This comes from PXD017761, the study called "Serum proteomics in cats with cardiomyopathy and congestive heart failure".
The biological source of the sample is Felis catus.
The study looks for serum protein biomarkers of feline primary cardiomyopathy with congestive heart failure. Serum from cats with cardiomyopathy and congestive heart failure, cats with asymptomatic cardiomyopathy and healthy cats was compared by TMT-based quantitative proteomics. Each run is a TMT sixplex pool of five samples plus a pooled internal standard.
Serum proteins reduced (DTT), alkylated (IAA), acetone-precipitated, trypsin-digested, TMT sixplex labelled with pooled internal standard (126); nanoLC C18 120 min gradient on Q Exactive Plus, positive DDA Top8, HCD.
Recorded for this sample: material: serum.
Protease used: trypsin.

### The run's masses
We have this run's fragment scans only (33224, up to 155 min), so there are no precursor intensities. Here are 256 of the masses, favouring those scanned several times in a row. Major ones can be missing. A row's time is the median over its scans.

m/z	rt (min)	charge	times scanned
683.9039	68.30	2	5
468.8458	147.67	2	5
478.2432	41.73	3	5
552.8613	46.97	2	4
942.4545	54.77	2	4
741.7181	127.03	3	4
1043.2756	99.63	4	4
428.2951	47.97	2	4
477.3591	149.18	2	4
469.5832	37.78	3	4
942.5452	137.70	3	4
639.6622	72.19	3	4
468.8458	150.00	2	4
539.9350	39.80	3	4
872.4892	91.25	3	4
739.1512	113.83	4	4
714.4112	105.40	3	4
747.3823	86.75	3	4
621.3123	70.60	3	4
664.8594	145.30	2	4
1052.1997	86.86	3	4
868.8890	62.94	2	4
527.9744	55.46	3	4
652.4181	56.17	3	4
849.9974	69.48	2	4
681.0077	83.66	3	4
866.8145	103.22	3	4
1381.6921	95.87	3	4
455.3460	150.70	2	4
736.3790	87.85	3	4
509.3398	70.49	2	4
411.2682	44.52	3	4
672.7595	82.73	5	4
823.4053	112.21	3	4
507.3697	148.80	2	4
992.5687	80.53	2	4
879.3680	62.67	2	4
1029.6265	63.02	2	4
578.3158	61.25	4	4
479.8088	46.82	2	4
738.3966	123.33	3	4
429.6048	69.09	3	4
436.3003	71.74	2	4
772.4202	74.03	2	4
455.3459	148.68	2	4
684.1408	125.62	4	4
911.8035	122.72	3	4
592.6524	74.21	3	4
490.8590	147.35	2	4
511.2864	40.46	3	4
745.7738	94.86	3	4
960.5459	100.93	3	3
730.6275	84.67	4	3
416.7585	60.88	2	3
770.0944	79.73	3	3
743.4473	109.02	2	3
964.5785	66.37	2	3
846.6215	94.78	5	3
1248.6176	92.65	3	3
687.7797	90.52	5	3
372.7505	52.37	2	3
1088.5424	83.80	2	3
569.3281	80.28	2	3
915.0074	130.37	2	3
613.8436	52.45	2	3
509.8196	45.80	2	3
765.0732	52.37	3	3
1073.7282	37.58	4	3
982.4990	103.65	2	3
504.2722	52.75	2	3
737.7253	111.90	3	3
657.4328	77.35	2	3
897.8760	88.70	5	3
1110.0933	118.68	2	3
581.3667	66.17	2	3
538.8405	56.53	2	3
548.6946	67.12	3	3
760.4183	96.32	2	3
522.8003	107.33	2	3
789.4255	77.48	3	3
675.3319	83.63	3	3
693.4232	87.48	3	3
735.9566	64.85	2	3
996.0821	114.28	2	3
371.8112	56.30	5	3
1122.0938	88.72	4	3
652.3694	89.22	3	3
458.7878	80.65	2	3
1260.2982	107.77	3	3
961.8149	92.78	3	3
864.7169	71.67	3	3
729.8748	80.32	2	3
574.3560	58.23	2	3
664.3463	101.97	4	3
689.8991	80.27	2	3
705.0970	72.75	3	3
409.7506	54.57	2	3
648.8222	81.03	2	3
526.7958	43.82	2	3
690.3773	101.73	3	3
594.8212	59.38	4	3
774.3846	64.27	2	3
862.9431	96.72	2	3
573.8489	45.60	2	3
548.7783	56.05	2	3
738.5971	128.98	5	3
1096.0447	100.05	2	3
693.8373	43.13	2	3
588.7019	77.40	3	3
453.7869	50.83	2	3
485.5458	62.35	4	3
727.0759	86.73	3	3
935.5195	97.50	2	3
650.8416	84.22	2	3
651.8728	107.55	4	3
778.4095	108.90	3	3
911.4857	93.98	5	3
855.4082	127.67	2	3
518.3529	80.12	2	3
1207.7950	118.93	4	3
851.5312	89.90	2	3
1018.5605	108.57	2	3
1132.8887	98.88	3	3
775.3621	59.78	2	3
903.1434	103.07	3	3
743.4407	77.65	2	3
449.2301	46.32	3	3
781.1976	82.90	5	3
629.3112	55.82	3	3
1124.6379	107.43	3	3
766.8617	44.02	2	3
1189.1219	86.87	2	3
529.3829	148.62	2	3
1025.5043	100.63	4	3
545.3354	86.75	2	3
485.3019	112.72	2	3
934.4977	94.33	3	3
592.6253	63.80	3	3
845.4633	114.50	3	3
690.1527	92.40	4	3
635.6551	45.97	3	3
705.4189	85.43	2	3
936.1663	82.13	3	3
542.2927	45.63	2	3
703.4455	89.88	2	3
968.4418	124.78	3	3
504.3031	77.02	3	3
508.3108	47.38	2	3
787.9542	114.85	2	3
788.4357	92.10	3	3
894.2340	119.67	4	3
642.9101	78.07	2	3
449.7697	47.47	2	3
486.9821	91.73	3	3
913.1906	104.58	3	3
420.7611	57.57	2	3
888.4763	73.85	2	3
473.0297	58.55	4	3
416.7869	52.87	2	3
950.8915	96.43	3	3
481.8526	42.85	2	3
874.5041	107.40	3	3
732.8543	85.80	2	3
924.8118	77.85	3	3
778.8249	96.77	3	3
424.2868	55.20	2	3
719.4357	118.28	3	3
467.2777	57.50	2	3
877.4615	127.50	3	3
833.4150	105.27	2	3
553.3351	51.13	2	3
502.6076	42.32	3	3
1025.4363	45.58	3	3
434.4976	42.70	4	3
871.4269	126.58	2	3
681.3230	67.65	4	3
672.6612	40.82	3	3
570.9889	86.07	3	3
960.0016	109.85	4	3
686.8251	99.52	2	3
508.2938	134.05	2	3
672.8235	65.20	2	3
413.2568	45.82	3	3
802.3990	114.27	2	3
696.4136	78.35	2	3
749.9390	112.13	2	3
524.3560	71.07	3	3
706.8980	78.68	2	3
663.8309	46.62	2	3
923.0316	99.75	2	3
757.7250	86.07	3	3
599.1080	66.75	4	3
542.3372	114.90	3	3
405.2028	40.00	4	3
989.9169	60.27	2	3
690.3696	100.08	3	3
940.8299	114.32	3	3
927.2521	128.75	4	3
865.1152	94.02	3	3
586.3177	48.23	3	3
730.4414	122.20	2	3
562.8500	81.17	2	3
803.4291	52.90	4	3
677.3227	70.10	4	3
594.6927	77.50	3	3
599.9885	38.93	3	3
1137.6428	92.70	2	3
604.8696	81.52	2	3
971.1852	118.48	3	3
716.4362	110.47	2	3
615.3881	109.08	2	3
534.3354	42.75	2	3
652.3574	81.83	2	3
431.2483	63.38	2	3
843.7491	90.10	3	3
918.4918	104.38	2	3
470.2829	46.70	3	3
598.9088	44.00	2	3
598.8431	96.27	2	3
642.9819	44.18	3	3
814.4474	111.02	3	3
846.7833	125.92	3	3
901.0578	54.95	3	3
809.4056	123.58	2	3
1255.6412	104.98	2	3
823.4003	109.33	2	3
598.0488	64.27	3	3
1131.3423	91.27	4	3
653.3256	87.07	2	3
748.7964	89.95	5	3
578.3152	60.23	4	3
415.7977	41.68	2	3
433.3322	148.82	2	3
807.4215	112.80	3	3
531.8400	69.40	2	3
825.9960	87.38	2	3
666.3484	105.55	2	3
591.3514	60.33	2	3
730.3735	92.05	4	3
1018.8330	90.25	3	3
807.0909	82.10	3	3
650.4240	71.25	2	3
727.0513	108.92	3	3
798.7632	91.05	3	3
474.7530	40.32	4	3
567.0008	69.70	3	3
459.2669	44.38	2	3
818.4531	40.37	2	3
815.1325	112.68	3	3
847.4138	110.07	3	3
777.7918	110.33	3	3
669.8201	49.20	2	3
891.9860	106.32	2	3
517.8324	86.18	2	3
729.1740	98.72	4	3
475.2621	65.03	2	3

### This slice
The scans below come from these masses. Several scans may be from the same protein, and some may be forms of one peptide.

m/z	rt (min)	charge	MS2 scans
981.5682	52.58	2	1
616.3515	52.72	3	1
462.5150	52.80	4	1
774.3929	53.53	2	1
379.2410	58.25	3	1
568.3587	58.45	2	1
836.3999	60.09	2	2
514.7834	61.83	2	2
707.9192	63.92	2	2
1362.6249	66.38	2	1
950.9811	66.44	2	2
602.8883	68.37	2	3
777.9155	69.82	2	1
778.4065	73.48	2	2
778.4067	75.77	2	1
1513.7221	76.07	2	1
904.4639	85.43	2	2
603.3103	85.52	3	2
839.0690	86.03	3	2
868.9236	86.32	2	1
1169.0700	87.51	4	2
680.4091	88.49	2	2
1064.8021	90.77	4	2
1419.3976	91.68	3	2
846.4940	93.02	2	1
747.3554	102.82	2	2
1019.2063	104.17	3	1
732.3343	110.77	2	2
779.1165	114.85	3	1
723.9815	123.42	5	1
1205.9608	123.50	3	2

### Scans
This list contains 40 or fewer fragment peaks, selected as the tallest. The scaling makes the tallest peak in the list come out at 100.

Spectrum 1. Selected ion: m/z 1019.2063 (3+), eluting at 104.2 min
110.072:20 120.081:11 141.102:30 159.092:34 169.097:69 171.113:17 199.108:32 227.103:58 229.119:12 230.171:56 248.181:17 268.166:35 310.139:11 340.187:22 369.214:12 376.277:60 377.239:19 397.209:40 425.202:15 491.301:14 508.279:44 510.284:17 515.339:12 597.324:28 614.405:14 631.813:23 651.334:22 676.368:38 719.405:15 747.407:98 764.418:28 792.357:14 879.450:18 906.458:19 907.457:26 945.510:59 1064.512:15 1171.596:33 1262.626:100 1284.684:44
Matched peaks: 1262.626 [y9], 747.407 [b5], 169.097 [internal PA], 376.277 [y1], 945.510 [b7], 227.103 [internal PE], 230.171 [whole tag], 1284.684 [b10], 508.279 [b2], 397.209 [internal PAVE], 676.368 [b4], 268.166 [internal PAV], 1171.596 [b9], 199.108 [internal PT], 141.102 [internal PA-CO], 764.418 [y4], 631.813 [y9++], 651.334 [y3], 340.187 [internal PEL], 377.239 [b1], 879.450 [y5], 171.113 [internal AV], 1064.512 [y7], 425.202 [internal PTPE], 491.301 [y2], 369.214 [internal LPTG], 229.119 [internal VE], 120.081 [immonium F]
Candidates, best first:
  [TMT6plex]-FMPAAPTPELPAVELPTGQDLC[Carbamidomethyl]DK[TMT6plex] | 99%
Source protein: Vitamin D-binding protein (GC, A0ABI7XRM3)

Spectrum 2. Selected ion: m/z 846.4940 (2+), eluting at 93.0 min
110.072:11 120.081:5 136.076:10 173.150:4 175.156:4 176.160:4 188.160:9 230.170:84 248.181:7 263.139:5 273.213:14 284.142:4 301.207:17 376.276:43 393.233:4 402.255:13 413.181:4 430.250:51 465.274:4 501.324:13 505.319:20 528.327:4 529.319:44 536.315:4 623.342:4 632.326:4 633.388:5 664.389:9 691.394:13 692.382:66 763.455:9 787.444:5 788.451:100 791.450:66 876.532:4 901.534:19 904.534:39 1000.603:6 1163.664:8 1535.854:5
Matched peaks: 788.451 [y4], 230.170 [whole tag], 692.382 [b4], 791.450 [b5], 430.250 [b2], 529.319 [b3], 376.276 [y1], 904.534 [b6], 505.319 [y2], 901.534 [y5], 301.207 [b1], 273.213 [a1], 402.255 [a2], 501.324 [a3], 691.394 [y3], 136.076 [immonium Y], 664.389 [a4], 763.455 [a5], 1163.664 [y7], 1000.603 [y6], 263.139 [internal VY], 413.181 [internal PWE]
Candidates, best first:
  [TMT6plex]-AEVYVIPWEK[TMT6plex] | 99%
Source protein: Cystatin kininogen-type domain-containing protein (KNG1, A0ABI7ZF99)

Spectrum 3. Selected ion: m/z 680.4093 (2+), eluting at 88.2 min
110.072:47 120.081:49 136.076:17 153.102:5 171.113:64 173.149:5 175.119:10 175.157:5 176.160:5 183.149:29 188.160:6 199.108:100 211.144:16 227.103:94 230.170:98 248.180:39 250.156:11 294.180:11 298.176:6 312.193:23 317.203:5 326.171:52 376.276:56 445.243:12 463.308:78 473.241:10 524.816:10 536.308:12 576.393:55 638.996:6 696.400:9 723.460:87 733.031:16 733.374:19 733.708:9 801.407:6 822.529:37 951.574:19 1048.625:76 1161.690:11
Matched peaks: 199.108 [b2], 230.170 [whole tag], 227.103 [internal PE], 723.460 [y4], 463.308 [y2], 1048.625 [y7], 171.113 [a2], 376.276 [y1], 576.393 [y3], 326.171 [internal PEV], 120.081 [immonium F], 822.529 [y5], 183.149 [internal PL-CO], 312.193 [b3], 951.574 [y6], 211.144 [internal PL], 536.308 [internal PLPEV], 294.180 [b3-H2O], 524.816 [y7++], 473.241 [internal PEVF]
Candidates, best first:
  TPLPEVFLSK[TMT6plex] | 99%
Source protein: Vitamin D-binding protein (GC, A0ABI7XRM3)

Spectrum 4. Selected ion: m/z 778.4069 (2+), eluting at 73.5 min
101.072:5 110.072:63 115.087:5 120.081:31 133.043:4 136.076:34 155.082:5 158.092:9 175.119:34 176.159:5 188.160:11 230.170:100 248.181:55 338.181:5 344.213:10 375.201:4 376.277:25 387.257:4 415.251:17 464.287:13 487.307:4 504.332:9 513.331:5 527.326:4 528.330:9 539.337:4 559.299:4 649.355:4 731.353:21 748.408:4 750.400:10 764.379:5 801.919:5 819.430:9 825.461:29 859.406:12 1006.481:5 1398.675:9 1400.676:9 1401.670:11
Matched peaks: 230.170 [whole tag], 175.119 [y1], 136.076 [immonium Y], 120.081 [immonium F], 825.461 [y6], 731.353 [b5], 859.406 [b6], 344.213 [b1], 158.092 [y1-NH3], 101.072 [immonium Q], 1006.481 [b7], 338.181 [y2], 559.299 [b3], 375.201 [internal QFV]
Candidates, best first:
  [TMT6plex]-NQSGN[Deamidated]QFVLYR | 98%
Source protein: Cystatin kininogen-type domain-containing protein (KNG1, A0ABI7ZF99)

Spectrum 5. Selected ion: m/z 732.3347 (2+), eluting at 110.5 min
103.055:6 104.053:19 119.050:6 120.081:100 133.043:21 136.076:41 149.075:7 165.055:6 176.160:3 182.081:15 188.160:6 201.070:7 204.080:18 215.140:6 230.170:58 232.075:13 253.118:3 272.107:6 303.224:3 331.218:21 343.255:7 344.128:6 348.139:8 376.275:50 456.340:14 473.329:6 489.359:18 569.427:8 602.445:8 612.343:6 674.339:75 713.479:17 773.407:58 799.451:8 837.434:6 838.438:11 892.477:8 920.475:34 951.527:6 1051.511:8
Matched peaks: 120.081 [immonium F], 674.339 [b4], 773.407 [b5], 230.170 [whole tag], 136.076 [immonium Y], 920.475 [b6], 133.043 [immonium C(cam)], 331.218 [b1], 104.053 [immonium M], 204.080 [internal C[Carbamidomethyl]A-CO], 182.081 [y1], 232.075 [internal C[Carbamidomethyl]A], 1051.511 [b7], 892.477 [a6], 344.128 [internal PMD], 253.118 [y2], 303.224 [a1]
Candidates, best first:
  [TMT6plex]-TPMDVFMC[Carbamidomethyl]AY | 99%
Source protein: Vitamin D-binding protein (GC, A0ABI7XRM3)

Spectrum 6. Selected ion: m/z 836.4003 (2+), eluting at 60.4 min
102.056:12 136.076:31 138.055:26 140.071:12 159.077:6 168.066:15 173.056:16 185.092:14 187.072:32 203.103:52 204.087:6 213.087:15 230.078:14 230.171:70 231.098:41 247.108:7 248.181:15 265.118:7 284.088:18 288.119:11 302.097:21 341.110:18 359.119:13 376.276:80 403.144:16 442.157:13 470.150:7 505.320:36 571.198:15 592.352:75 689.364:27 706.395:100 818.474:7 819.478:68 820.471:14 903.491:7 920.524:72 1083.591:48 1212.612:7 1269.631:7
Matched peaks: 706.395 [y4], 376.276 [y1], 592.352 [y3], 920.524 [y6], 230.171 [whole tag], 819.478 [y5], 203.103 [a2], 1083.591 [y7], 231.098 [b2], 505.320 [y2], 187.072 [internal EG], 136.076 [immonium Y], 689.364 [y4-NH3], 302.097 [internal EGD], 284.088 [internal EGD-H2O], 173.056 [internal GD], 403.144 [b4], 571.198 [b6-H2O], 213.087 [b2-H2O], 230.078 [internal GDG], 359.119 [internal EGDG], 442.157 [b5-H2O], 102.056 [immonium E], 288.119 [b3], 247.108 [internal YT-H2O], 265.118 [internal YT], 903.491 [y6-NH3], 159.077 [internal EG-CO]
Candidates, best first:
  TEGDGEYTLNSEK[TMT6plex] | 99%
Source protein: Haptoglobin (E3UTY9)

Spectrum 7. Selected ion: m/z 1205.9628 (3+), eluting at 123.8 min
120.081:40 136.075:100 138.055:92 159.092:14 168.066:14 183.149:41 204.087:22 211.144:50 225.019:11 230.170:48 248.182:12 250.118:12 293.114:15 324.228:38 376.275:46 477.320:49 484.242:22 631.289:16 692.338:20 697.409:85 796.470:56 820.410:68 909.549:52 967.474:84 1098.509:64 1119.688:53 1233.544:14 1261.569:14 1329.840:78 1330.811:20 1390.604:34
Matched peaks: 136.075 [immonium Y], 697.409 [y4], 967.474 [b6], 1329.840 [y10], 820.410 [b5], 1098.509 [b7], 796.470 [y5], 1119.688 [y8], 909.549 [y6], 211.144 [internal PL], 477.320 [y2], 230.170 [whole tag], 376.275 [y1], 183.149 [internal PL-CO], 120.081 [immonium F], 324.228 [internal LPL], 1390.604 [b9], 692.338 [b4], 293.114 [internal YE], 1261.569 [b8]
Candidates, best first:
  [TMT6plex]-DFAEQFMYEYSINYGQAPLPLLVGYTK[TMT6plex] | 90%
Source protein: Vitamin D-binding protein (GC, A0ABI7XRM3)

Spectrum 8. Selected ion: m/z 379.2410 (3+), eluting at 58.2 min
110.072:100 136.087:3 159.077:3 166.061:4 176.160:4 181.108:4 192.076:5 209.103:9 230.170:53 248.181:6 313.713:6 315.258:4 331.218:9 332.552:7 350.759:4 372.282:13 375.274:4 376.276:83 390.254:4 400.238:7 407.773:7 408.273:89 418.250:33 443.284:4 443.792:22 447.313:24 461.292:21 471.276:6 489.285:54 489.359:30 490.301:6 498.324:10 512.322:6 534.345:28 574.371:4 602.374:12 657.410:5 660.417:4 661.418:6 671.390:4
Matched peaks: 376.276 [y1], 489.285 [b3], 230.170 [whole tag], 418.250 [b2], 534.345 [y3], 447.313 [y2], 461.292 [a3], 602.374 [b4], 331.218 [b1], 400.238 [b2-H2O], 471.276 [b3-H2O], 390.254 [a2], 671.390 [b5-H2O], 159.077 [internal SA]
Candidates, best first:
  [TMT6plex]-TSALSAK[TMT6plex] | 99%
Source protein: Vitamin D-binding protein (GC, A0ABI7XRM3)

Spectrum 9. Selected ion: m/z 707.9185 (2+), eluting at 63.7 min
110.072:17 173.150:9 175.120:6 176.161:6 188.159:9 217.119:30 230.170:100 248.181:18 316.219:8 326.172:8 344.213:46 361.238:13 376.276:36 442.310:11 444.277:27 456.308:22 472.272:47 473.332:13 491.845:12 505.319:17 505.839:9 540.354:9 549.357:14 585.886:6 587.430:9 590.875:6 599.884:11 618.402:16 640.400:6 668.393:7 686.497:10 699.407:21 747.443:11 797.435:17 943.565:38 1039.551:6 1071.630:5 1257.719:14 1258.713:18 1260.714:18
Matched peaks: 230.170 [whole tag], 472.272 [b2], 344.213 [b1], 943.565 [y6], 376.276 [y1], 444.277 [a2], 699.407 [parent-NH3++], 505.319 [y2], 797.435 [b5], 618.402 [y3], 747.443 [y4], 316.219 [a1], 326.172 [internal PVE], 668.393 [b4], 640.400 [a4], 1071.630 [y7]
Candidates, best first:
  [TMT6plex]-NQPVEIEK[TMT6plex] | 99%
Source protein: Haptoglobin (E3UTY9)

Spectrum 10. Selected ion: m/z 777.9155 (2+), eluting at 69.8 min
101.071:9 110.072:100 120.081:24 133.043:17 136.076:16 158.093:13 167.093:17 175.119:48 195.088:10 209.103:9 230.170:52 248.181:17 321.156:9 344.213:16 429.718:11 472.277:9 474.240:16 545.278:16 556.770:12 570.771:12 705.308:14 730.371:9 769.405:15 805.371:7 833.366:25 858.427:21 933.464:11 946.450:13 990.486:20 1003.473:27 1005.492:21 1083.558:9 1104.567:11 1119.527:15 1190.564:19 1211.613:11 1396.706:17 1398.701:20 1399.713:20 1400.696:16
Against scan 4, this peptide measures about 0.98 Da lighter. Shared peaks include that scan's b1 and y1. Shifted by that mass: scan 4's b5 to 730.371, b6 to 858.427, b7 to 1005.492.
Matched peaks: 230.170 [whole tag], 175.119 [y1], 120.081 [immonium F], 858.427 [b6], 1005.492 [b7], 344.213 [b1], 136.076 [immonium Y], 769.405 [parent-NH3++], 158.093 [y1-NH3], 1211.613 [y10], 1104.567 [b8], 321.156 [y2-NH3], 101.071 [immonium Q], 730.371 [b5], 472.277 [b2], 1083.558 [y9]
Candidates, best first:
  [TMT6plex]-NQSGNQFVLYR | 99%
Source protein: Cystatin kininogen-type domain-containing protein (KNG1, A0ABI7ZF99)

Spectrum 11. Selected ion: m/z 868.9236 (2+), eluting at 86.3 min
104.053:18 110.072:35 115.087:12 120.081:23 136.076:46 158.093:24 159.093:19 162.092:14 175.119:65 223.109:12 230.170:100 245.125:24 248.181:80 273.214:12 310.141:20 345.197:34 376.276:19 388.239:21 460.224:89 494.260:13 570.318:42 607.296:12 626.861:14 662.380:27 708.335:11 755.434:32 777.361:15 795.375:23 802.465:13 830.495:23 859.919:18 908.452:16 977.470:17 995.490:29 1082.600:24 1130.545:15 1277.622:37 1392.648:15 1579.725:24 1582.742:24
Matched peaks: 230.170 [whole tag], 460.224 [b2], 175.119 [y1], 136.076 [immonium Y], 1277.622 [y11], 345.197 [b1], 995.490 [b7], 245.125 [y2-NH3], 158.093 [y1-NH3], 120.081 [immonium F], 795.375 [b5], 104.053 [immonium M], 859.919 [parent-H2O++], 977.470 [b7-H2O], 908.452 [b6], 1130.545 [y10], 1392.648 [y12], 777.361 [b5-H2O], 607.296 [b3], 708.335 [b4]
Candidates, best first:
  [TMT6plex]-DDFTSLSMVSYSR | 99%
Source protein: Vitamin D-binding protein (GC, A0ABI7XRM3)

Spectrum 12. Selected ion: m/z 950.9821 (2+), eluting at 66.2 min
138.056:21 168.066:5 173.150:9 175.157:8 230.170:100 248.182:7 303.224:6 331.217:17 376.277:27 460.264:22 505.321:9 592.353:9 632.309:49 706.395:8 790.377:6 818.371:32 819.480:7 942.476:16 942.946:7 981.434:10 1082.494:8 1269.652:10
Against scan 6, this peptide measures about 229.16 Da heavier. The peaks in common include that scan's y1, y2, y3, y4 and y5. Moved by the same mass: that scan's b2 to 460.264, b4 to 632.309.
Matched peaks: 230.170 [whole tag], 632.309 [b4], 818.371 [b6], 376.277 [y1], 460.264 [b2], 331.217 [b1], 942.476 [parent-NH3++], 1269.652 [y9], 981.434 [b7], 592.353 [y3], 505.321 [y2], 706.395 [y4], 1082.494 [b8], 819.480 [y5], 790.377 [a6], 303.224 [a1]
Candidates, best first:
  [TMT6plex]-TEGDGEYTLNSEK[TMT6plex] | 99%
Source protein: Haptoglobin (E3UTY9)

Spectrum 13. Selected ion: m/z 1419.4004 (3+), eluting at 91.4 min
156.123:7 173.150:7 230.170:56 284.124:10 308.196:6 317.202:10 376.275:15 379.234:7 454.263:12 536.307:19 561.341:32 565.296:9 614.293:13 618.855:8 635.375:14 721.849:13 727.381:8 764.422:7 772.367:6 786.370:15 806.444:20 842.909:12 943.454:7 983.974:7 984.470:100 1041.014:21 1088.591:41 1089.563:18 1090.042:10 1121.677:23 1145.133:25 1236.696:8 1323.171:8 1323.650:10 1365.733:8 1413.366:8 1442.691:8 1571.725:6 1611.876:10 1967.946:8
Matched peaks: 984.470 [b15++], 230.170 [whole tag], 1088.591 [y15++], 561.341 [y5++], 1145.133 [y16++], 1121.677 [y5], 1041.014 [b16++], 806.444 [y9++], 536.307 [y2], 786.370 [b11++], 376.275 [y1], 635.375 [y3], 721.849 [b10++], 614.293 [b3], 842.909 [b12++], 454.263 [b2], 1611.876 [y9], 317.202 [b1], 284.124 [internal PAD], 565.296 [internal PPLAAD], 618.855 [y6++], 1365.733 [y7], 727.381 [b4], 1236.696 [y6], 1442.691 [b10], 1967.946 [b15], 1323.171 [b22++], 764.422 [y4], 379.234 [internal PPLA], 943.454 [b6], 1571.725 [b11], 308.196 [internal LPP]
Candidates, best first:
  [TMT6plex]-SHC[Carbamidomethyl]ISEVERDELPADLPPLAADFVEDK[TMT6plex]EVC[Carbamidomethyl]K[TMT6plex] | 75%

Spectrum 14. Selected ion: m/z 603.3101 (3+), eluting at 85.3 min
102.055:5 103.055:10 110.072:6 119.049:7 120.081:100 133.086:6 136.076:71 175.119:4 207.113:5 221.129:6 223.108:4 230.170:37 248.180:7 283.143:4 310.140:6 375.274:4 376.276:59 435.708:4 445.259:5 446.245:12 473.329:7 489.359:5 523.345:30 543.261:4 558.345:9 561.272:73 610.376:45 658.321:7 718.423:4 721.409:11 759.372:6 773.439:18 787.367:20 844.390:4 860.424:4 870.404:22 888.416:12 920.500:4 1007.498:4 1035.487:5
Matched peaks: 120.081 [immonium F], 561.272 [b3], 136.076 [immonium Y], 376.276 [y1], 610.376 [y3], 230.170 [whole tag], 523.345 [y2], 870.404 [b6-H2O], 787.367 [b5], 773.439 [y4], 446.245 [b2], 888.416 [b6], 658.321 [b4], 759.372 [a5], 1035.487 [b7], 102.055 [immonium E], 860.424 [a6], 543.261 [b3-H2O], 920.500 [y5]
Candidates, best first:
  [TMT6plex]-TDDPETFYSFK[TMT6plex] | 99%
Source protein: Cystatin kininogen-type domain-containing protein (KNG1, A0ABI7ZF99)

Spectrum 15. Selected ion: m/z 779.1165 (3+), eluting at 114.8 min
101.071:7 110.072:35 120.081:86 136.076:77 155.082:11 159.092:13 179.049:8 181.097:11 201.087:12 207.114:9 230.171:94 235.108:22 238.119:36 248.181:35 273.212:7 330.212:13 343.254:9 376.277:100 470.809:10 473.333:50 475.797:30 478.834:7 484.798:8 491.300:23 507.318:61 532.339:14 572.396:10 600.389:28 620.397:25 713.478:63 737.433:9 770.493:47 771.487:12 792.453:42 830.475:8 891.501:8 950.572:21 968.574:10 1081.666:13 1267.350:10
Matched peaks: 376.277 [y1], 230.171 [whole tag], 136.076 [immonium Y], 713.478 [b5], 507.318 [y2], 770.493 [b6], 792.453 [y5], 600.389 [b4], 620.397 [y3], 235.108 [internal YA], 950.572 [b8-H2O], 1081.666 [b9], 201.087 [internal AE], 155.082 [internal GP], 572.396 [a4], 207.114 [internal YA-CO], 343.254 [b1], 891.501 [y6]
Candidates, best first:
  [TMT6plex]-ISGLLGPTLYAEVGDIMK[TMT6plex] | 99%
Source protein: F5/8 type C domain-containing protein (F5, A0ABI7W9T0)

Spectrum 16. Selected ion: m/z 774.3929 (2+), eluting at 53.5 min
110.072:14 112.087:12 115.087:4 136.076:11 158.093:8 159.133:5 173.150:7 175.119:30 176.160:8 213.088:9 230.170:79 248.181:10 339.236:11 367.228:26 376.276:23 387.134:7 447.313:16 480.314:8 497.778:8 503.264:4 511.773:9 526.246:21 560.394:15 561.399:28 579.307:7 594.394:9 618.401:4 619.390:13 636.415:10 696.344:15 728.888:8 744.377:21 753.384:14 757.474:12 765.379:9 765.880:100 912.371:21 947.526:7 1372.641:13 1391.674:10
Matched peaks: 765.880 [parent-NH3++], 230.170 [whole tag], 175.119 [y1], 367.228 [b1], 912.371 [y7], 526.246 [y4], 110.072 [immonium H], 619.390 [b3-NH3], 112.087 [immonium R-NH3], 339.236 [a1], 136.076 [immonium Y], 636.415 [b3], 511.773 [b6++], 480.314 [b2], 158.093 [y1-NH3], 387.134 [internal PC[Carbamidomethyl]E], 618.401 [b3-H2O], 503.264 [b6-NH3++]
Candidates, best first:
  [TMT6plex]-HLRPC[Carbamidomethyl]EYMGR | 99%
Source protein: Cystatin kininogen-type domain-containing protein (KNG1, A0ABI7ZF99)

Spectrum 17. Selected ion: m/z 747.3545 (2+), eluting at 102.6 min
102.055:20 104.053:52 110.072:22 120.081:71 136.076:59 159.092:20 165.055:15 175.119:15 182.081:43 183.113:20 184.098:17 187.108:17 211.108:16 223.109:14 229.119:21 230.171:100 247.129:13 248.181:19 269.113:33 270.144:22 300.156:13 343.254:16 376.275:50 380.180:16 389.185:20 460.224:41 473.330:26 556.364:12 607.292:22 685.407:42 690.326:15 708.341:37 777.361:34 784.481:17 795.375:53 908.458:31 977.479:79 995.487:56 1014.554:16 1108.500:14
Against scan 11, the neutral mass is about 243.14 Da lighter. The peaks in common include scan 11's b2, b3, b4, b5, b6 and b7.
Matched peaks: 230.171 [whole tag], 977.479 [b7-H2O], 120.081 [immonium F], 136.076 [immonium Y], 995.487 [b7], 795.375 [b5], 104.053 [immonium M], 182.081 [y1], 460.224 [b2], 708.341 [b4], 777.361 [b5-H2O], 269.113 [y2], 908.458 [b6], 607.292 [b3], 187.108 [internal VS], 690.326 [b4-H2O]
Candidates, best first:
  [TMT6plex]-DDFTSLSMVSY | 99%
Source protein: Vitamin D-binding protein (GC, A0ABI7XRM3)

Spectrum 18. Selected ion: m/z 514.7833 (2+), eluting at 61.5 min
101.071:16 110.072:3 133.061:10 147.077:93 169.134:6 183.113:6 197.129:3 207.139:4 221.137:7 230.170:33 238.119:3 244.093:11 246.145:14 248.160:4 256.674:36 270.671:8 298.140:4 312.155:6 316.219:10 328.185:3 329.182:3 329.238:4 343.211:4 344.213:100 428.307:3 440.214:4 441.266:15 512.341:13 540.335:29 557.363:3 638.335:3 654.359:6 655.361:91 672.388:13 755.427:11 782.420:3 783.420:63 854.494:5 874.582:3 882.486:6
Matched peaks: 344.213 [b1], 147.077 [y1], 655.361 [b4], 783.420 [b5], 230.170 [whole tag], 540.335 [b3], 101.071 [immonium Q], 441.266 [b2], 246.145 [y2], 512.341 [a3], 755.427 [a5], 244.093 [internal DQ], 316.219 [a1], 312.155 [internal PVD], 882.486 [b6], 169.134 [internal PV-CO], 854.494 [a6], 440.214 [internal PVDQ], 197.129 [internal PV], 638.335 [b4-NH3]
Candidates, best first:
  [TMT6plex]-NPVDQVQ | 99%
Source protein: Haptoglobin (E3UTY9)

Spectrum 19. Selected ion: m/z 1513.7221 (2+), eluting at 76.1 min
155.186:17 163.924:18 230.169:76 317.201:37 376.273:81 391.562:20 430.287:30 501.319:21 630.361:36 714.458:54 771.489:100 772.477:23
Matched peaks: 771.489 [y5], 376.273 [y1], 230.169 [whole tag], 714.458 [y4], 317.201 [b1], 630.361 [b4], 430.287 [b2], 501.319 [b3]
Candidates, best first:
  [TMT6plex]-SLAEC[Carbamidomethyl]C[Carbamidomethyl]ESEDSAAC[Carbamidomethyl]INTQGPQLK[TMT6plex] | 90%
Source protein: Vitamin D-binding protein (GC, A0ABI7XRM3)

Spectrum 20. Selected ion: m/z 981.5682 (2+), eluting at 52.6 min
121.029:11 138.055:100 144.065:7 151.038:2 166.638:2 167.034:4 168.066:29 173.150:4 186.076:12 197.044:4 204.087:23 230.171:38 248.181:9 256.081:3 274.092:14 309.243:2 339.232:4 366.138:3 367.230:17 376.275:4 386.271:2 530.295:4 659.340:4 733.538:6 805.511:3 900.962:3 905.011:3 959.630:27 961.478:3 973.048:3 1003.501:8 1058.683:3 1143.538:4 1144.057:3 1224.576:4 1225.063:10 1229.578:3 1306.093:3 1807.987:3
Matched peaks: 230.171 [whole tag], 959.630 [y4], 367.230 [b1], 1003.501 [b7], 733.538 [y2], 339.232 [a1], 659.340 [b3], 376.275 [y1], 530.295 [b2], 973.048 [parent-NH3++], 1058.683 [y5], 1229.578 [b9]
Candidates, best first:
  [TMT6plex]-HYEGSTVPEK[TMT6plex]K[TMT6plex] | 99%
Source protein: Haptoglobin (E3UTY9)

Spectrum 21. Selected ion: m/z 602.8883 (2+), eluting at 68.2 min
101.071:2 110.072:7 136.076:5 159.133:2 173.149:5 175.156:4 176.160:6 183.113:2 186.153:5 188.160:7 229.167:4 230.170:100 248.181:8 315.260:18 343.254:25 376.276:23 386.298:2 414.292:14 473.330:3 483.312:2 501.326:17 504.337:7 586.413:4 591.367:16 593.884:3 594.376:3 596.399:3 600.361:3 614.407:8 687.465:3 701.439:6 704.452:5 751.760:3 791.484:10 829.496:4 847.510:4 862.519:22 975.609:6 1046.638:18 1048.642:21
Matched peaks: 230.170 [whole tag], 343.254 [b1], 376.276 [y1], 862.519 [y6], 315.260 [a1], 501.326 [b3], 591.367 [y3], 414.292 [b2], 791.484 [y5], 614.407 [b4], 504.337 [y2], 701.439 [b5], 704.452 [y4], 586.413 [a4], 829.496 [b6], 473.330 [a3], 594.376 [parent-NH3++], 593.884 [parent-H2O++], 596.399 [b4-H2O], 101.071 [immonium Q], 386.298 [a2], 483.312 [b3-H2O]
Candidates, best first:
  [TMT6plex]-IASLSQK[TMT6plex] | 99%
Source protein: Cystatin kininogen-type domain-containing protein (KNG1, A0ABI7ZF99)

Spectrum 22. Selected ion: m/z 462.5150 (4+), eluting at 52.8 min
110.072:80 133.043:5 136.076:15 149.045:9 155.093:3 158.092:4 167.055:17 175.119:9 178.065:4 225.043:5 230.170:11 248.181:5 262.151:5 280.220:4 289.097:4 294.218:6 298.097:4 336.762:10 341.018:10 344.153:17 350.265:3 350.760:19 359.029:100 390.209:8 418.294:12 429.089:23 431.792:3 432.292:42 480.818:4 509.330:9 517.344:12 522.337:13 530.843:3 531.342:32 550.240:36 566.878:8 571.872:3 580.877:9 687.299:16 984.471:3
Matched peaks: 110.072 [immonium H], 432.292 [b3++], 550.240 [y4], 531.342 [b5++], 350.760 [b2++], 344.153 [y5++], 687.299 [y5], 136.076 [immonium Y], 522.337 [b5-H2O++], 230.170 [whole tag], 175.119 [y1], 580.877 [b6++], 390.209 [y3], 294.218 [b1++], 133.043 [immonium C(cam)], 262.151 [y2], 289.097 [internal C[Carbamidomethyl]Q], 298.097 [internal HC[Carbamidomethyl]], 480.818 [b4++], 158.092 [y1-NH3], 984.471 [y8], 571.872 [b6-H2O++]
Candidates, best first:
  [TMT6plex]-K[TMT6plex]IYPTVHC[Carbamidomethyl]QSR | 99%
Source protein: Cystatin kininogen-type domain-containing protein (KNG1, A0ABI7ZF99)

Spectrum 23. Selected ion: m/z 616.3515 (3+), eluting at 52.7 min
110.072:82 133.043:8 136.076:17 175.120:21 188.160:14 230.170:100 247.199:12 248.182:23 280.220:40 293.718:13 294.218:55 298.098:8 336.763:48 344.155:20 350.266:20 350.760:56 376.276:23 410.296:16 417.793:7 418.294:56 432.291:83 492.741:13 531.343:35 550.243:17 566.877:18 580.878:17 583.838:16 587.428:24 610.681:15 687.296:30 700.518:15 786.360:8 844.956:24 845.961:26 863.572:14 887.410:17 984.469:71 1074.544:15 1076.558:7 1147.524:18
The same neutral mass as scan 22, in a different charge state and at about the same time. Recurring here: that scan's b3++, b5++, b6++, y1, y4, y5, y5++ and y8.
Matched peaks: 230.170 [whole tag], 432.291 [b3++], 110.072 [immonium H], 984.469 [y8], 350.760 [b2++], 294.218 [b1++], 531.343 [b5++], 687.296 [y5], 587.428 [b1], 175.120 [y1], 344.155 [y5++], 1147.524 [y9], 580.878 [b6++], 887.410 [y7], 136.076 [immonium Y], 550.243 [y4], 700.518 [b2], 610.681 [parent-NH3+++], 863.572 [b3], 492.741 [y8++], 298.098 [internal HC[Carbamidomethyl]], 786.360 [y6], 133.043 [immonium C(cam)]
Candidates, best first:
  [TMT6plex]-K[TMT6plex]IYPTVHC[Carbamidomethyl]QSR | 99%
Source protein: Cystatin kininogen-type domain-containing protein (KNG1, A0ABI7ZF99)

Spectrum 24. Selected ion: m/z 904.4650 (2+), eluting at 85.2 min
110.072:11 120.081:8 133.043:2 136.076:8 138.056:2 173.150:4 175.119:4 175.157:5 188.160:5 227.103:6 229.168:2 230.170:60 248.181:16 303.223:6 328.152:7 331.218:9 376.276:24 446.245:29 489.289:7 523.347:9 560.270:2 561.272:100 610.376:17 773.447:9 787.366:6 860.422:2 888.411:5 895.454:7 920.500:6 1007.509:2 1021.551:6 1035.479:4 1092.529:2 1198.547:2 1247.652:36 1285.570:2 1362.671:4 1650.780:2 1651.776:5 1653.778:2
The same neutral mass as scan 14, in a different charge state and at about the same time. The peaks in common include that scan's b5, b6, b7, y1, y2, y3, y4 and y5.
Matched peaks: 561.272 [b3], 230.170 [whole tag], 1247.652 [y8], 446.245 [b2], 376.276 [y1], 610.376 [y3], 331.218 [b1], 523.347 [y2], 773.447 [y4], 136.076 [immonium Y], 120.081 [immonium F], 895.454 [parent-H2O++], 328.152 [internal PET], 787.366 [b5], 227.103 [internal PE], 1021.551 [y6], 303.223 [a1], 920.500 [y5], 888.411 [b6], 1035.479 [b7], 1362.671 [y9], 1198.547 [b8], 1285.570 [b9], 860.422 [a6]
Candidates, best first:
  [TMT6plex]-TDDPETFYSFK[TMT6plex] | 99%
Source protein: Cystatin kininogen-type domain-containing protein (KNG1, A0ABI7ZF99)

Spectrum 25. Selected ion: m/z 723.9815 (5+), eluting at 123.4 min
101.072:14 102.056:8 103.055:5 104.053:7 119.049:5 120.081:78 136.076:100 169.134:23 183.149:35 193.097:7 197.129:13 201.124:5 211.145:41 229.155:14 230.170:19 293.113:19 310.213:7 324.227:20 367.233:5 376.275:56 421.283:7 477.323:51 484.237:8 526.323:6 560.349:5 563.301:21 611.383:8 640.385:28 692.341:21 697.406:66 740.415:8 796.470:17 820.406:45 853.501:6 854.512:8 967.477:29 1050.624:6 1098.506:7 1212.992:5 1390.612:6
The same neutral mass as scan 7, in a different charge state and at about the same time. Shared peaks include that scan's b5, b6, b7, b9, y1, y2, y4 and y5.
Matched peaks: 136.076 [immonium Y], 120.081 [immonium F], 697.406 [y4], 376.275 [y1], 477.323 [y2], 820.406 [b5], 211.145 [internal PL], 183.149 [internal PL-CO], 967.477 [b6], 640.385 [y3], 692.341 [b4], 563.301 [b3], 324.227 [internal LPL], 230.170 [whole tag], 293.113 [internal YE], 796.470 [y5], 101.072 [immonium Q], 102.056 [immonium E], 1098.506 [b7], 104.053 [immonium M], 421.283 [internal PLPL], 1390.612 [b9], 560.349 [y8++], 201.124 [internal SI]
Candidates, best first:
  [TMT6plex]-DFAEQFMYEYSINYGQAPLPLLVGYTK[TMT6plex] | 90%
Source protein: Vitamin D-binding protein (GC, A0ABI7XRM3)

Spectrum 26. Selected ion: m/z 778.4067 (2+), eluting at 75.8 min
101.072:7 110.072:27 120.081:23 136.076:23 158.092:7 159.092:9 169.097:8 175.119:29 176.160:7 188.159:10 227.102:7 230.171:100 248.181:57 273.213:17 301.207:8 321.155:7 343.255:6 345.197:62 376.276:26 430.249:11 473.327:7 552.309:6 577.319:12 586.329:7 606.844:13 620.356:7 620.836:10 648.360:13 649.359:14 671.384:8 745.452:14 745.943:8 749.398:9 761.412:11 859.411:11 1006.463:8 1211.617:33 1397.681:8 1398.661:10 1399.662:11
Compared with scan 10, the neutral mass is about 0.98 Da heavier. Shared peaks include scan 10's y1 and y10. Shifted by that mass: that scan's b1 to 345.197, b6 to 859.411.
Matched peaks: 230.171 [whole tag], 345.197 [b1], 1211.617 [y10], 175.119 [y1], 120.081 [immonium F], 136.076 [immonium Y], 859.411 [b6], 158.092 [y1-NH3], 321.155 [y2-NH3], 101.072 [immonium Q]
Candidates, best first:
  [TMT6plex]-N[Deamidated]QSGNQFVLYR | 75%
Source protein: Cystatin kininogen-type domain-containing protein (KNG1, A0ABI7ZF99), if the peptide is right

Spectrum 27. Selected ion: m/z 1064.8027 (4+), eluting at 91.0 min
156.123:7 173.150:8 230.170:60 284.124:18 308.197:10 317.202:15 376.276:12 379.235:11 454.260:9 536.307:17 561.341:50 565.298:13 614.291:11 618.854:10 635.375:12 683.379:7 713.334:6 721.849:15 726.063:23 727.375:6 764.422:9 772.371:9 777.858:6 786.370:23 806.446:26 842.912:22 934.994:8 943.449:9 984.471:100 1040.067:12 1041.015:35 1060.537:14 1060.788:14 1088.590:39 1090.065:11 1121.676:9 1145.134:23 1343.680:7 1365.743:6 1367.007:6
Matched peaks: 984.471 [b15++], 230.170 [whole tag], 561.341 [y5++], 1088.590 [y15++], 1041.015 [b16++], 806.446 [y9++], 1145.134 [y16++], 726.063 [y15+++], 786.370 [b11++], 842.912 [b12++], 284.124 [internal PAD], 536.307 [y2], 317.202 [b1], 721.849 [b10++], 1060.788 [parent-NH3++++ 13C], 1060.537 [parent-NH3++++], 565.298 [internal PPLAAD], 376.276 [y1], 635.375 [y3], 1040.067 [y14++], 614.291 [b3], 379.235 [internal PPLA], 308.197 [internal LPP], 618.854 [y6++], 1121.676 [y5], 764.422 [y4], 943.449 [b6], 454.260 [b2], 934.994 [y12++], 683.379 [y7++], 1365.743 [y7], 713.334 [b10-NH3++], 777.858 [b11-NH3++], 727.375 [b4]
Candidates, best first:
  [TMT6plex]-SHC[Carbamidomethyl]ISEVERDELPADLPPLAADFVEDK[TMT6plex]EVC[Carbamidomethyl]K[TMT6plex] | 75%

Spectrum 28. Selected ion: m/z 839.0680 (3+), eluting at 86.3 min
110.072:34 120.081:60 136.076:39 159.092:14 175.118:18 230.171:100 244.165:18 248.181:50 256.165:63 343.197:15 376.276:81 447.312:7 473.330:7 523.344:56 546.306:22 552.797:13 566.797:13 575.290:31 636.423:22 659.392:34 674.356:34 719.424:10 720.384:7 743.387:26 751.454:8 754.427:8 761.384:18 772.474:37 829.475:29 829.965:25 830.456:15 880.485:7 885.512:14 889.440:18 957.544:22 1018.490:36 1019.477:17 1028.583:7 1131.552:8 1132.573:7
Matched peaks: 230.171 [whole tag], 376.276 [y1], 120.081 [immonium F], 523.344 [y2], 1018.490 [b7], 674.356 [b4], 575.290 [b3], 743.387 [b5-H2O], 636.423 [y3], 889.440 [b6], 761.384 [b5], 751.454 [y4], 1131.552 [b8], 880.485 [y5]
Candidates, best first:
  [TMT6plex]-EESVSQEIDC[Carbamidomethyl]NDEDLFK[TMT6plex] | 99%
Source protein: Cystatin kininogen-type domain-containing protein (KNG1, A0ABI7ZF99)

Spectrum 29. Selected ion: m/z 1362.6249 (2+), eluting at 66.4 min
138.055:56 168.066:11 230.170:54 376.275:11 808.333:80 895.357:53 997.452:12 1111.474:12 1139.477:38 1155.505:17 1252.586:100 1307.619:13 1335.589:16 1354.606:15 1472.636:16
Matched peaks: 1252.586 [y9], 808.333 [b5], 230.170 [whole tag], 895.357 [b6], 1139.477 [b8], 1155.505 [y8], 1335.589 [b10], 1472.636 [b11], 997.452 [y6], 376.275 [y1]
Candidates, best first:
  [TMT6plex]-SC[Carbamidomethyl]ESDSPFPVHPGTAEC[Carbamidomethyl]C[Carbamidomethyl]TK[TMT6plex] | 90%
Source protein: Vitamin D-binding protein (GC, A0ABI7XRM3)

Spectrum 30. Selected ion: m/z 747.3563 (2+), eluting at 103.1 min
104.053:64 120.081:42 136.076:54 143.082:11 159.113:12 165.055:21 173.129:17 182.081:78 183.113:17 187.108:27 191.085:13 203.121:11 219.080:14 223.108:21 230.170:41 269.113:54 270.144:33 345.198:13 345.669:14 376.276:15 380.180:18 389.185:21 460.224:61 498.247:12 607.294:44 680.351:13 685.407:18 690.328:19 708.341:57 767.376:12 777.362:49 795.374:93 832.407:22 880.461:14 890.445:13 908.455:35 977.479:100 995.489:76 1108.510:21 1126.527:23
The same precursor as scan 17. Recurring here: scan 17's b2, b3, b4, b5, b6, b7, y1 and y2.
Matched peaks: 977.479 [b7-H2O], 795.374 [b5], 182.081 [y1], 995.489 [b7], 104.053 [immonium M], 460.224 [b2], 708.341 [b4], 136.076 [immonium Y], 269.113 [y2], 777.362 [b5-H2O], 607.294 [b3], 120.081 [immonium F], 230.170 [whole tag], 908.455 [b6], 187.108 [internal VS], 1126.527 [b8], 1108.510 [b8-H2O], 690.328 [b4-H2O], 219.080 [internal SM], 880.461 [a6], 345.198 [b1], 890.445 [b6-H2O], 191.085 [internal SM-CO], 767.376 [a5], 159.113 [internal VS-CO]
Candidates, best first:
  [TMT6plex]-DDFTSLSMVSY | 99%
Source protein: Vitamin D-binding protein (GC, A0ABI7XRM3)

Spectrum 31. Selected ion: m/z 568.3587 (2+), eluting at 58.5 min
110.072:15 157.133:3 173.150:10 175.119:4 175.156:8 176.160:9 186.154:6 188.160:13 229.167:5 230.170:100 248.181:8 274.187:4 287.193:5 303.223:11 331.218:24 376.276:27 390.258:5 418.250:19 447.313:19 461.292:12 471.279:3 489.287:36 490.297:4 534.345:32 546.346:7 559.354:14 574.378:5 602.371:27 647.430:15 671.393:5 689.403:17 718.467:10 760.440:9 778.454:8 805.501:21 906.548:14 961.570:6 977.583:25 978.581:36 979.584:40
Same neutral mass as scan 8, at another charge and at about the same time. Recurring here: scan 8's b1, b2, b3, b4, y1, y2 and y3.
Matched peaks: 230.170 [whole tag], 489.287 [b3], 534.345 [y3], 376.276 [y1], 602.371 [b4], 331.218 [b1], 805.501 [y6], 447.313 [y2], 418.250 [b2], 689.403 [b5], 647.430 [y4], 559.354 [parent-H2O++], 461.292 [a3], 303.223 [a1], 718.467 [y5], 760.440 [b6], 574.378 [a4], 390.258 [a2], 671.393 [b5-H2O], 471.279 [b3-H2O]
Candidates, best first:
  [TMT6plex]-TSALSAK[TMT6plex] | 99%
Source protein: Vitamin D-binding protein (GC, A0ABI7XRM3)

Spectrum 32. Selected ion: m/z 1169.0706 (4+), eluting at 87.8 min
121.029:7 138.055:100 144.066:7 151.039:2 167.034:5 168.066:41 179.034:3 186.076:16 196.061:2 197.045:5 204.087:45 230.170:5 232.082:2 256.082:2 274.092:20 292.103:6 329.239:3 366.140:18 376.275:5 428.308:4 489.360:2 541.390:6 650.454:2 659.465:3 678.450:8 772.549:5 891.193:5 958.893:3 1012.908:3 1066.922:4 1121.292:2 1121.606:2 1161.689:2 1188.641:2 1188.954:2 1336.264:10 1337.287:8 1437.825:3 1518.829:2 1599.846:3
Matched peaks: no ion series assigned
Candidates, best first: no peptide assigned

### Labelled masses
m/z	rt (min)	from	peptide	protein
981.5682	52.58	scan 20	[TMT6plex]-HYEGSTVPEK[TMT6plex]K[TMT6plex]	Haptoglobin (E3UTY9)
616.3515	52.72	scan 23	[TMT6plex]-K[TMT6plex]IYPTVHC[Carbamidomethyl]QSR	KNG1
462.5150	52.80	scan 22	[TMT6plex]-K[TMT6plex]IYPTVHC[Carbamidomethyl]QSR	KNG1
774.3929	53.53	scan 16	[TMT6plex]-HLRPC[Carbamidomethyl]EYMGR	KNG1
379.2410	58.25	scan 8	[TMT6plex]-TSALSAK[TMT6plex]	Vitamin D-binding protein (A0ABI7XRM3)
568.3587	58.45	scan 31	[TMT6plex]-TSALSAK[TMT6plex]	Vitamin D-binding protein (A0ABI7XRM3)
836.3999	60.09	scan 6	TEGDGEYTLNSEK[TMT6plex]	Haptoglobin (E3UTY9)
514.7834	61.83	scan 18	[TMT6plex]-NPVDQVQ	Haptoglobin (E3UTY9)
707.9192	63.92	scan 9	[TMT6plex]-NQPVEIEK[TMT6plex]	Haptoglobin (E3UTY9)
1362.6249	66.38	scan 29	[TMT6plex]-SC[Carbamidomethyl]ESDSPFPVHPGTAEC[Carbamidomethyl]C[Carbamidomethyl]TK[TMT6plex]	Vitamin D-binding protein (A0ABI7XRM3)
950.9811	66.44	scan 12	[TMT6plex]-TEGDGEYTLNSEK[TMT6plex]	Haptoglobin (E3UTY9)
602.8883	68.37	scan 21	[TMT6plex]-IASLSQK[TMT6plex]	KNG1
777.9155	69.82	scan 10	[TMT6plex]-NQSGNQFVLYR	KNG1
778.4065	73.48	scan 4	[TMT6plex]-NQSGN[Deamidated]QFVLYR	KNG1
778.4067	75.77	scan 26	[TMT6plex]-N[Deamidated]QSGNQFVLYR (uncertain)	KNG1, if the peptide is right
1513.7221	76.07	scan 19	[TMT6plex]-SLAEC[Carbamidomethyl]C[Carbamidomethyl]ESEDSAAC[Carbamidomethyl]INTQGPQLK[TMT6plex]	Vitamin D-binding protein (A0ABI7XRM3)
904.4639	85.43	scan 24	[TMT6plex]-TDDPETFYSFK[TMT6plex]	KNG1
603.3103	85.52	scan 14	[TMT6plex]-TDDPETFYSFK[TMT6plex]	KNG1
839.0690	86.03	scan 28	[TMT6plex]-EESVSQEIDC[Carbamidomethyl]NDEDLFK[TMT6plex]	KNG1
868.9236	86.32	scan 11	[TMT6plex]-DDFTSLSMVSYSR	Vitamin D-binding protein (A0ABI7XRM3)
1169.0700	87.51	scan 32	unknown	-
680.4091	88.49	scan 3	TPLPEVFLSK[TMT6plex]	Vitamin D-binding protein (A0ABI7XRM3)
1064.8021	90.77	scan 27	[TMT6plex]-SHC[Carbamidomethyl]ISEVERDELPADLPPLAADFVEDK[TMT6plex]EVC[Carbamidomethyl]K[TMT6plex] (uncertain)	-
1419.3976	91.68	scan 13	[TMT6plex]-SHC[Carbamidomethyl]ISEVERDELPADLPPLAADFVEDK[TMT6plex]EVC[Carbamidomethyl]K[TMT6plex] (uncertain)	-
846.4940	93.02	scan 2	[TMT6plex]-AEVYVIPWEK[TMT6plex]	KNG1
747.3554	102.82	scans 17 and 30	[TMT6plex]-DDFTSLSMVSY	Vitamin D-binding protein (A0ABI7XRM3)
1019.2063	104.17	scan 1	[TMT6plex]-FMPAAPTPELPAVELPTGQDLC[Carbamidomethyl]DK[TMT6plex]	Vitamin D-binding protein (A0ABI7XRM3)
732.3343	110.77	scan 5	[TMT6plex]-TPMDVFMC[Carbamidomethyl]AY	Vitamin D-binding protein (A0ABI7XRM3)
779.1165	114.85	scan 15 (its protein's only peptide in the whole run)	[TMT6plex]-ISGLLGPTLYAEVGDIMK[TMT6plex]	F5/8 type C domain-containing protein (A0ABI7W9T0) (rests on one peptide)
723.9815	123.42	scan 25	[TMT6plex]-DFAEQFMYEYSINYGQAPLPLLVGYTK[TMT6plex]	Vitamin D-binding protein (A0ABI7XRM3)
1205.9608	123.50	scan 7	[TMT6plex]-DFAEQFMYEYSINYGQAPLPLLVGYTK[TMT6plex]	Vitamin D-binding protein (A0ABI7XRM3)

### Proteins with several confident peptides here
- Scans 1, 3, 5, 7, 8, 11, 17, 19, 25, 29, 30 and 31: 9 peptides of Vitamin D-binding protein (GC, A0ABI7XRM3). These scans cover residues 38-50, 88-114, 154-180, 304-337, 354-363 and 371-393 of its 474 residues.
- Scans 2, 4, 10, 14, 16, 21, 22, 23, 24 and 28: 7 peptides of Cystatin kininogen-type domain-containing protein (KNG1, A0ABI7ZF99). These scans cover residues 19-35, 48-58, 65-75, 241-247, 353-373 and 403-412 of its 427 residues. Scan 26 may belong here too.
- Scans 6, 9, 12, 18 and 20: 4 peptides of Haptoglobin (E3UTY9). These scans cover residues 60-72, 95-101, 169-176 and 253-263 of its 347 residues.